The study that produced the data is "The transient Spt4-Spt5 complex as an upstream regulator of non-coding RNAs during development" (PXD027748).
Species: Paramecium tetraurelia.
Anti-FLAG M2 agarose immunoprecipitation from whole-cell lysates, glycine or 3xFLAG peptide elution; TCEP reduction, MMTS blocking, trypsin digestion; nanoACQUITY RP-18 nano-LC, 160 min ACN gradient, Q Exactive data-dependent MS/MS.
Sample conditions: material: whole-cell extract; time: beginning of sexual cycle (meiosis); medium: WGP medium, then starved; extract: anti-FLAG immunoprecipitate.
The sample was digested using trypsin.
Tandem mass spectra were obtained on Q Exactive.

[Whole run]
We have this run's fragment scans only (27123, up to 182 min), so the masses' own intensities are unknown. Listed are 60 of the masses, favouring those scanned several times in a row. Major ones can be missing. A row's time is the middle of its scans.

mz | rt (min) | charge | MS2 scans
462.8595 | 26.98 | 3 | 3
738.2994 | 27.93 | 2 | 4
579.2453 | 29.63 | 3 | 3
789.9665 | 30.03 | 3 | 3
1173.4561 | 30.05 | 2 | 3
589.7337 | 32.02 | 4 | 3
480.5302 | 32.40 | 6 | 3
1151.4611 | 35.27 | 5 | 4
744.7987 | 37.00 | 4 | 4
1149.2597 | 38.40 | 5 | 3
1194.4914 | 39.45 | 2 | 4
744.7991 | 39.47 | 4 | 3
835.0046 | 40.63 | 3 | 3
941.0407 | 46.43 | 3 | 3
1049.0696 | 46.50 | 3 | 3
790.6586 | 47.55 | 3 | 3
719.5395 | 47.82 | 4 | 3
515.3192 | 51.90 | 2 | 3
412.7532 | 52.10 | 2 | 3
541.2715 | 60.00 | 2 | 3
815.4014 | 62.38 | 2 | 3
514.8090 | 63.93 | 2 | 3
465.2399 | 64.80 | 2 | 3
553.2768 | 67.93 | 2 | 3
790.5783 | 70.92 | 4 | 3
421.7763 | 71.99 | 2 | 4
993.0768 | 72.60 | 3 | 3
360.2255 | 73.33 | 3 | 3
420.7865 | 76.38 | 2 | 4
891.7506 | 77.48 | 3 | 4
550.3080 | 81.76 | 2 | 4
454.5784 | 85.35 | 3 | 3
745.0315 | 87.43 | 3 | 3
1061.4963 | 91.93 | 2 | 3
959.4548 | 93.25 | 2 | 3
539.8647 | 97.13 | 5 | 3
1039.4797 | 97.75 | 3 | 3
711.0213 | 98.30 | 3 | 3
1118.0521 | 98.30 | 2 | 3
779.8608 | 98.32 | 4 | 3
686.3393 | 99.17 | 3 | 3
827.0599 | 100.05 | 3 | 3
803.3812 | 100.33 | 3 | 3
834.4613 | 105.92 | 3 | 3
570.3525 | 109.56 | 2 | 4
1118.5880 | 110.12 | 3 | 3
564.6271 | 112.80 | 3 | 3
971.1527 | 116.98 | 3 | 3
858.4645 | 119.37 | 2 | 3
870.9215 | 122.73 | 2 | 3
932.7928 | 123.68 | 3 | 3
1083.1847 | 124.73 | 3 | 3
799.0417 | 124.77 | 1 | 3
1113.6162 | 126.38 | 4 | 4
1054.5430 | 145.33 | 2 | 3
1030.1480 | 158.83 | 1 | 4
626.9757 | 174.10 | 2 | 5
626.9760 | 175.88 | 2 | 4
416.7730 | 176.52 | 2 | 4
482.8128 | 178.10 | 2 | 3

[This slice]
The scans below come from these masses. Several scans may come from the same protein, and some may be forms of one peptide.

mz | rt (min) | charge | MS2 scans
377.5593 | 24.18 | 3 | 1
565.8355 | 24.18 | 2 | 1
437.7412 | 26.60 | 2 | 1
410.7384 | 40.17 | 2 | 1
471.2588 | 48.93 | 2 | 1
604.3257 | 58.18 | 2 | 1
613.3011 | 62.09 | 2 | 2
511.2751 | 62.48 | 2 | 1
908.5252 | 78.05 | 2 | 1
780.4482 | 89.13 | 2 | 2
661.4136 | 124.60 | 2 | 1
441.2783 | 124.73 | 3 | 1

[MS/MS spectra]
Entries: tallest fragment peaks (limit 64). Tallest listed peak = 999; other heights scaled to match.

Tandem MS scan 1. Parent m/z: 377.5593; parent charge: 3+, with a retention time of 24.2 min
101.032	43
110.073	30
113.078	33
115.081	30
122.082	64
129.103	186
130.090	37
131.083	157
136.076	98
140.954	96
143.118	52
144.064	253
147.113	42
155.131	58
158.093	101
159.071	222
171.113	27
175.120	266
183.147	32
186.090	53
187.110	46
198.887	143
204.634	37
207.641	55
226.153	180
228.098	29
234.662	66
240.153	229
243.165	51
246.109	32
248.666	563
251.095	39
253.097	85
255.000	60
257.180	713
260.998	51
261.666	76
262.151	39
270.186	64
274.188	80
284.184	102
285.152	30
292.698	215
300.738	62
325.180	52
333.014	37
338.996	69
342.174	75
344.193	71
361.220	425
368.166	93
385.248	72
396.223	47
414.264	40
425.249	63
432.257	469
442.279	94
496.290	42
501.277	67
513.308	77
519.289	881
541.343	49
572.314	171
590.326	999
Fragment ions: y1 +R = 175.12, y2 +V = 274.19, y3 +S = 361.22, y4 +A = 432.26, y5 +S = 519.29, y6 +A = 590.33, b2²⁺ +KK = 129.10, b4 +NA = 442.28, b5 +V = 541.34, y1-NH3 = 158.09, y3-NH3 = 344.19, y5-H2O = 501.28, y6-H2O = 572.31, b4-NH3 = 425.25, internal-AV-CO = 143.12, internal-AV = 171.11, internal-SAS-H2O = 228.10, internal-SAS = 246.11
Hits:
1. KKNAVASASVR 0.99
Protein: 40S ribosomal protein S16 (GSPATT00002153001, A0DG58)

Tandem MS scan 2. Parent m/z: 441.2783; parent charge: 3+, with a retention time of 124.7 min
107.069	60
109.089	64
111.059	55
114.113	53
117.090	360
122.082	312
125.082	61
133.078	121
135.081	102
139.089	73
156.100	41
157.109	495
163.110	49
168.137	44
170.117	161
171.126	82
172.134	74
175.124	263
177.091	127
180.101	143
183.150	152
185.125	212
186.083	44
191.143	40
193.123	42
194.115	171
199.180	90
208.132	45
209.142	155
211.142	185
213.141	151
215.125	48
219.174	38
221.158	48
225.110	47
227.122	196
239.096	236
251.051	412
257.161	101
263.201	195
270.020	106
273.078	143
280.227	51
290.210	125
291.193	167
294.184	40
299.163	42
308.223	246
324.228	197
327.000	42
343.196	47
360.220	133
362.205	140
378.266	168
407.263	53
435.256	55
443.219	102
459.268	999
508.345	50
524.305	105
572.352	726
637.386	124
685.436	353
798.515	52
Fragment ions: y4 = 459.27, y5 +L = 572.35, y6 +L = 685.44, y7 +L = 798.52, b2 +AL = 185.13, b5 +EPL = 524.31, b6 +L = 637.39, y1-H2O = 157.11, y2-NH3 = 257.16, internal-PLL = 324.23
Hits:
1. ALEPLLLLGQVR 0.90
Protein: 40S ribosomal protein S16 (GSPATT00002153001, A0DG58)

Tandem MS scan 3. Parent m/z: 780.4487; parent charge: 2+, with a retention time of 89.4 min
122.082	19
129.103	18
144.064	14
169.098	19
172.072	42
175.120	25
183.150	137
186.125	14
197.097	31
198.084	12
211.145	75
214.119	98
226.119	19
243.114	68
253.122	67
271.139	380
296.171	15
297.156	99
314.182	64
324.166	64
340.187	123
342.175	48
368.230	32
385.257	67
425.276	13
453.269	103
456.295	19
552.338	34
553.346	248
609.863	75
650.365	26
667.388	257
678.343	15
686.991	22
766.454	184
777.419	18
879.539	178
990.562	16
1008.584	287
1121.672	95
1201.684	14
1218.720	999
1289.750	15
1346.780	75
Fragment ions: y1 +R = 175.12, y3 +PL = 385.26, y4 +A = 456.30, y5 +P = 553.35, y6 +N = 667.39, y7 +V = 766.45, y8 +L = 879.54, y9 +E = 1008.58, y10 +I = 1121.67, y11 +P = 1218.72, y11²⁺ = 609.86, y12 +A = 1289.75, y13 +G = 1346.78, b2 +VN = 214.12, b3 +G = 271.14, b4 +A = 342.18, y3-NH3 = 368.23, y6-NH3 = 650.37, y9-H2O = 990.56, y10-H2O²⁺ = 552.34, y11-NH3 = 1201.68, b4-H2O = 324.17, b8-NH3 = 777.42, a2 = 186.13, a4 = 314.18, internal-AP = 169.10, internal-NG = 172.07, internal-PI-CO = 183.15, internal-PI = 211.15, internal-GAP = 226.12, internal-PIE = 340.19, internal-PIEL = 453.27
Hits:
1. VNGAPIELVNPAPLR 0.99
Protein: 40S ribosomal protein S16 (GSPATT00002153001, A0DG58)

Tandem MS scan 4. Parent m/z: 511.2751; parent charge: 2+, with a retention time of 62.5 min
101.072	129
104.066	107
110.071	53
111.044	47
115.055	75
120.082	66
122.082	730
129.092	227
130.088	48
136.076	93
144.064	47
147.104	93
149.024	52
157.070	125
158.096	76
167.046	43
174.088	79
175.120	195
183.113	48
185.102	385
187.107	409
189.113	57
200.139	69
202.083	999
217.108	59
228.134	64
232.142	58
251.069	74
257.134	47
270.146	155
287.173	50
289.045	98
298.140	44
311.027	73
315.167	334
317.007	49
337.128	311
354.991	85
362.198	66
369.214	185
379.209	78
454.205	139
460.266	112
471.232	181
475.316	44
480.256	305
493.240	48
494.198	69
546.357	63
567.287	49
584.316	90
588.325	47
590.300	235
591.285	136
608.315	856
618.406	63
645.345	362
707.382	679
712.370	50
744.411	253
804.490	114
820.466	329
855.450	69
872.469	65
Fragment ions: y1 +R = 175.12, y2 +G = 232.14, y3 +F = 379.21, y4 +T = 480.26, y5 +Q = 608.32, y6 +V = 707.38, y7 +L = 820.47, b2 +SN = 202.08, b3 +L = 315.17, y5-H2O = 590.30, y5-NH3 = 591.29, b3-NH3 = 298.14, a2 = 174.09, a3 = 287.17, internal-NL-CO = 200.14, internal-NL = 228.13, Imm-Q = 101.07, Imm-F = 120.08
Hits:
1. SNLVQTFGR 0.99
Protein: 40S ribosomal protein S16 (GSPATT00002153001, A0DG58)

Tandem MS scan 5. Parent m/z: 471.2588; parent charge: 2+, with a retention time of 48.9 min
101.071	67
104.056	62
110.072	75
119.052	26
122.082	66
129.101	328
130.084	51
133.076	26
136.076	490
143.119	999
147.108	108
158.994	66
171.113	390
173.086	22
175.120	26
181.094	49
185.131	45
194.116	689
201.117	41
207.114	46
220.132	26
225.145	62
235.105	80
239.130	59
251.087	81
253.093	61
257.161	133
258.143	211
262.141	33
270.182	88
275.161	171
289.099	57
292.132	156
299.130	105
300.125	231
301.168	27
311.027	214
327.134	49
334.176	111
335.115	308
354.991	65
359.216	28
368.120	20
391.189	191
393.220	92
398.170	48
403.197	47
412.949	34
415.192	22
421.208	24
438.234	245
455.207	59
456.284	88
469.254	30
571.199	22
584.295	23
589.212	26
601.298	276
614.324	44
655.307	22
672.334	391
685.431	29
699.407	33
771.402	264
Fragment ions: y3 +YQK = 438.23, y4 +Y = 601.30, y5 +A = 672.33, y6 +V = 771.40, b2 +GI = 171.11, b3 +V = 270.18, y1-H2O = 129.10, y1-NH3 = 130.08, y2-H2O = 257.16, y2-NH3 = 258.14, y3-NH3 = 421.21, y5-NH3 = 655.31, a2 = 143.12, internal-AY-CO = 207.11, internal-AY = 235.11, internal-YQ = 292.13, internal-YY = 327.13, internal-VAY = 334.18, internal-AYY = 398.17, Imm-Q = 101.07, Imm-Y = 136.08
Hits:
1. GIVAYYQK 0.98
Protein: 40S ribosomal protein S16 (GSPATT00002153001, A0DG58)

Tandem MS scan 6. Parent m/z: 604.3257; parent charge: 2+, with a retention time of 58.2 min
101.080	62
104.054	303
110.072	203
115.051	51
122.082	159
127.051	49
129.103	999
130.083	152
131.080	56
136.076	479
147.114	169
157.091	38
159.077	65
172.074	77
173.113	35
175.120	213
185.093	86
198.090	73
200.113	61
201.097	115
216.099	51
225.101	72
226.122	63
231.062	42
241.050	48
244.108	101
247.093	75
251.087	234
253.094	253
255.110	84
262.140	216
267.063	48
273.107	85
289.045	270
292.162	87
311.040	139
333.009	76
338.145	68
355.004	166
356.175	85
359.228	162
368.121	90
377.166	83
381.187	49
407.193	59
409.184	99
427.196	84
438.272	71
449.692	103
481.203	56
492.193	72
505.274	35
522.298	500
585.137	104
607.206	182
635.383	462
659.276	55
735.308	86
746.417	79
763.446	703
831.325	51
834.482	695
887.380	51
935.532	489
Fragment ions: y1 +R = 175.12, y4 +YAI = 522.30, y5 +I = 635.38, y6 +Q = 763.45, y7 +A = 834.48, y8 +T = 935.53, b2 +GG = 115.05, b3 +G = 172.07, y4-NH3 = 505.27, y6-NH3 = 746.42, b4-H2O = 255.11, b6-H2O = 427.20, internal-GGT = 216.10, Imm-Y = 136.08
Hits:
1. GGGTTAQIYAIR 0.99
Protein: a variant or close relative of 40S ribosomal protein S16 (GSPATT00002153001, A0DG58)

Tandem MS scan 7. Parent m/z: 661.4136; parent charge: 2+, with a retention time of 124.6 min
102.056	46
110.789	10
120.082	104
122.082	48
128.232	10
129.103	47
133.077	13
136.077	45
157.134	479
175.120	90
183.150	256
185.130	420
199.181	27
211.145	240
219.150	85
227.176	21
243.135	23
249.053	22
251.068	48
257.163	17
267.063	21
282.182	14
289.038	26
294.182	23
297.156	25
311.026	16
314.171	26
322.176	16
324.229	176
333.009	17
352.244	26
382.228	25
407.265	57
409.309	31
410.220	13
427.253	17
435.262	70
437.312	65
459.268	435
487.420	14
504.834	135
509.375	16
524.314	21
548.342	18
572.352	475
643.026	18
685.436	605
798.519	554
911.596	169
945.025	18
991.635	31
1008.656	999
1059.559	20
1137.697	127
Same neutral mass as scan 2, at another charge and at about the same time. Recurring here: that scan's b2, b5, y4, y5, y6 and y7.
Fragment ions: y1 +R = 175.12, y4 +GQV = 459.27, y5 +L = 572.35, y6 +L = 685.44, y7 +L = 798.52, y8 +L = 911.60, y9 +P = 1008.66, y9²⁺ = 504.83, y10 +E = 1137.70, b2 +AL = 185.13, b3 +E = 314.17, b5 +PL = 524.31, y2-NH3 = 257.16, y9-NH3 = 991.64, a2 = 157.13, internal-PL-CO = 183.15, internal-LL-CO = 199.18, internal-PL = 211.15, internal-LL = 227.18, internal-LE = 243.14, internal-PLL = 324.23, internal-PLLL = 437.31, Imm-E = 102.06
Hits:
1. ALEPLLLLGQVR 0.99
Protein: 40S ribosomal protein S16 (GSPATT00002153001, A0DG58)

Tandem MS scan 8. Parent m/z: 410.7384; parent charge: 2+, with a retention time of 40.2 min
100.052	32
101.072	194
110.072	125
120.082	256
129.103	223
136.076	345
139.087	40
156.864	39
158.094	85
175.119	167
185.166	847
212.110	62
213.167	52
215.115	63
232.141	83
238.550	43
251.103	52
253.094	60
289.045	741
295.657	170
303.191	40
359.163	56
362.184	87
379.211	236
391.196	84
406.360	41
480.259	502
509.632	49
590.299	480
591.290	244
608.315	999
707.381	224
Compared with scan 4, the neutral mass is about 201.07 Da lighter. The peaks in common include scan 4's y1, y2, y3, y4, y5 and y6.
Fragment ions: y1 +R = 175.12, y2 +G = 232.14, y3 +F = 379.21, y4 +T = 480.26, y5 +Q = 608.32, y6 +V = 707.38, y1-NH3 = 158.09, y2-NH3 = 215.12, y3-NH3 = 362.18, y5-NH3 = 591.29, y5-H2O²⁺ = 295.66, a2 = 185.17, Imm-Q = 101.07, Imm-F = 120.08
Hits:
1. LVQTFGR 0.99
Protein: 40S ribosomal protein S16 (GSPATT00002153001, A0DG58)

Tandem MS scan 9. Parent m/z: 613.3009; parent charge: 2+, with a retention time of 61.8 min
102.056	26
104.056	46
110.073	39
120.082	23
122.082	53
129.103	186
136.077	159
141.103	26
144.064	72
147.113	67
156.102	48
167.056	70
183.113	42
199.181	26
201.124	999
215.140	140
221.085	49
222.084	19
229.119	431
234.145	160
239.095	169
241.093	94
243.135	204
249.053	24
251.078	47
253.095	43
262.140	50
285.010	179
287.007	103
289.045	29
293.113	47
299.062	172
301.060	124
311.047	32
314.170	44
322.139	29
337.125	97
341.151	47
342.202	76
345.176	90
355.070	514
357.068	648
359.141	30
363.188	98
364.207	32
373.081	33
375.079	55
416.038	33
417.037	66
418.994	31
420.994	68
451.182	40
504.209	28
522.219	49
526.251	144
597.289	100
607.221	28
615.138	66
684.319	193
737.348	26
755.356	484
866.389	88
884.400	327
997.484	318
Fragment ions: y1 +K = 147.11, y2 +S = 234.15, y3 +E = 363.19, y4 +Y = 526.25, y5 +A = 597.29, y6 +S = 684.32, y7 +A = 755.36, y8 +E = 884.40, y9 +L = 997.48, b2 +DI = 229.12, b3 +L = 342.20, y1-H2O = 129.10, y3-H2O = 345.18, y7-H2O = 737.35, y8-H2O = 866.39, a2 = 201.12, internal-LE-CO = 215.14, internal-LE = 243.14, internal-YE = 293.11, internal-LEA = 314.17, internal-SAY = 322.14, internal-SAYE = 451.18, Imm-E = 102.06, Imm-Y = 136.08
Hits:
1. DILEASAYESK 0.75
2. DILEASAYDTK 0.20
Protein: 40S ribosomal protein S26 (GSPATT00014204001, A0D870), if the peptide is right

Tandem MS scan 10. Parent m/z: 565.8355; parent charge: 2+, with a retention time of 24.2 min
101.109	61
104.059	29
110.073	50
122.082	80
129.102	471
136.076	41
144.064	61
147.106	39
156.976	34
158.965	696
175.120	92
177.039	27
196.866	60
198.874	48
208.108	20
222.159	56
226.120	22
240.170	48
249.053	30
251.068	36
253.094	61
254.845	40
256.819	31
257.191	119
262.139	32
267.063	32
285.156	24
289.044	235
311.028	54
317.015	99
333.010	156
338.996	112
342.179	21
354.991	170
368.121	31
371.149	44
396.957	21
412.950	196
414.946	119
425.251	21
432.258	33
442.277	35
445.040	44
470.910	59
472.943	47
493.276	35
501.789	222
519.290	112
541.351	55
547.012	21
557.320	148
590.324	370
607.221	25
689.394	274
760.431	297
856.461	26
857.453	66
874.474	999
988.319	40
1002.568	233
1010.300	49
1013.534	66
The same neutral mass as scan 1, in a different charge state and at about the same time. The peaks in common include scan 1's b4, b5, y1, y4, y5 and y6.
Fragment ions: y1 +R = 175.12, y4 +ASV = 432.26, y5 +S = 519.29, y6 +A = 590.32, y7 +V = 689.39, y8 +A = 760.43, y9 +N = 874.47, y10 +K = 1002.57, y10²⁺ = 501.79, b4 = 442.28, b5 +V = 541.35, y9-H2O = 856.46, y9-NH3 = 857.45, y10-NH3²⁺ = 493.28, b2-NH3 = 240.17, b4-NH3 = 425.25, a1 = 101.11, prec-NH3²⁺ = 557.32, internal-NAV = 285.16
Hits:
1. KKNAVASASVR 0.99
Protein: 40S ribosomal protein S16 (GSPATT00002153001, A0DG58)

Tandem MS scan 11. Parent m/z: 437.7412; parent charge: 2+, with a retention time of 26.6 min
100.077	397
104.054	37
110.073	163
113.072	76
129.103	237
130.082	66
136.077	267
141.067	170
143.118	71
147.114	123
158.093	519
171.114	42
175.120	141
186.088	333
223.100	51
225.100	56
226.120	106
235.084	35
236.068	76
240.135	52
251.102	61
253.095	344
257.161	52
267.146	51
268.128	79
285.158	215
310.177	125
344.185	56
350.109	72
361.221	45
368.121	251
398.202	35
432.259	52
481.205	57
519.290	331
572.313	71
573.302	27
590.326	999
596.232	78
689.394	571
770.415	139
Against scan 1, this peptide measures about 256.19 Da lighter. The peaks in common include scan 1's y1, y3, y4, y5 and y6. Moved by the same mass: that scan's b4 to 186.09 (b2 here), b5 to 285.16 (b3 here).
Fragment ions: y1 +R = 175.12, y3 +SV = 361.22, y4 +A = 432.26, y5 +S = 519.29, y6 +A = 590.33, y7 +V = 689.39, b2 +NA = 186.09, b3 +V = 285.16, y6-H2O = 572.31, y6-NH3 = 573.30, b3-H2O = 267.15, b3-NH3 = 268.13, a2 = 158.09, a3 = 257.16, internal-AV-CO = 143.12, internal-AV = 171.11
Hits:
1. NAVASASVR 0.99
Protein: 40S ribosomal protein S16 (GSPATT00002153001, A0DG58)

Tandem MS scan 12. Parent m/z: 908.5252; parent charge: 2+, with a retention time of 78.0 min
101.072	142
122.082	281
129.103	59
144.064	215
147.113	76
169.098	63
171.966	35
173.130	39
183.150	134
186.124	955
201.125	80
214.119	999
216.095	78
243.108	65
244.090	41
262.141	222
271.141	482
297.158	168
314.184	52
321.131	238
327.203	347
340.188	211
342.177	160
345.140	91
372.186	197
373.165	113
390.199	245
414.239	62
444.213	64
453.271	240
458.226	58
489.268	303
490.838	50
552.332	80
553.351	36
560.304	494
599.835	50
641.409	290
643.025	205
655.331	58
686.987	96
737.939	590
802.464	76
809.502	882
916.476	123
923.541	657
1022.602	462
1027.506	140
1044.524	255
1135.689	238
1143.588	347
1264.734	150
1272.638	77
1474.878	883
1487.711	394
Against scan 3, the neutral mass is about 256.15 Da heavier. Recurring here: scan 3's b2, b3 and b4. Moved by the same mass: scan 3's y3 to 641.41 (y5 here), y5 to 809.50 (y7 here), y6 to 923.54 (y8 here), y7 to 1022.60 (y9 here), y8 to 1135.69 (y10 here).
Fragment ions: y1 +K = 147.11, y5 = 641.41, y7 +PA = 809.50, y8 +N = 923.54, y9 +V = 1022.60, y10 +L = 1135.69, y11 +E = 1264.73, y13 +PI = 1474.88, y13²⁺ = 737.94, b2 +VN = 214.12, b3 +G = 271.14, b4 +A = 342.18, y1-H2O = 129.10, y3-NH3 = 414.24, a2 = 186.12, a4 = 314.18, internal-AP = 169.10, internal-NGA = 243.11, internal-LVN = 327.20, internal-PIE = 340.19, internal-PIEL = 453.27, Imm-Q = 101.07
Hits:
1. VNGAPIELVNPAPLRQK 0.99
Protein: 40S ribosomal protein S16 (GSPATT00002153001, A0DG58)

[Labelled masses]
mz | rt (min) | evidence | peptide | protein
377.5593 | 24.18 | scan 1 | KKNAVASASVR | 40S ribosomal protein S16 (A0DG58)
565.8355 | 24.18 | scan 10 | KKNAVASASVR | 40S ribosomal protein S16 (A0DG58)
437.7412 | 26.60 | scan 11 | NAVASASVR | 40S ribosomal protein S16 (A0DG58)
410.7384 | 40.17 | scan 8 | LVQTFGR | 40S ribosomal protein S16 (A0DG58)
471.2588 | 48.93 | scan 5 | GIVAYYQK | 40S ribosomal protein S16 (A0DG58)
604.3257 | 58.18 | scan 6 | GGGTTAQIYAIR | a variant or close relative of 40S ribosomal protein S16 (A0DG58)
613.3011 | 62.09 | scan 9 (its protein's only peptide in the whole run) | DILEASAYESK (uncertain) | 40S ribosomal protein S26 (A0D870), if the peptide is right (rests on one peptide)
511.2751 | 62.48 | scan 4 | SNLVQTFGR | 40S ribosomal protein S16 (A0DG58)
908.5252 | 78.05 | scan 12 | VNGAPIELVNPAPLRQK | 40S ribosomal protein S16 (A0DG58)
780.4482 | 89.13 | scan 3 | VNGAPIELVNPAPLR | 40S ribosomal protein S16 (A0DG58)
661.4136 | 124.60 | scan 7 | ALEPLLLLGQVR | 40S ribosomal protein S16 (A0DG58)
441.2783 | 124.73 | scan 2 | ALEPLLLLGQVR | 40S ribosomal protein S16 (A0DG58)

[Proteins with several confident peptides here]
- Scans 1, 2, 3, 4, 5, 6, 7, 8, 10, 11 and 12: 9 peptides of 40S ribosomal protein S16 (GSPATT00002153001, A0DG58) or of its close relatives.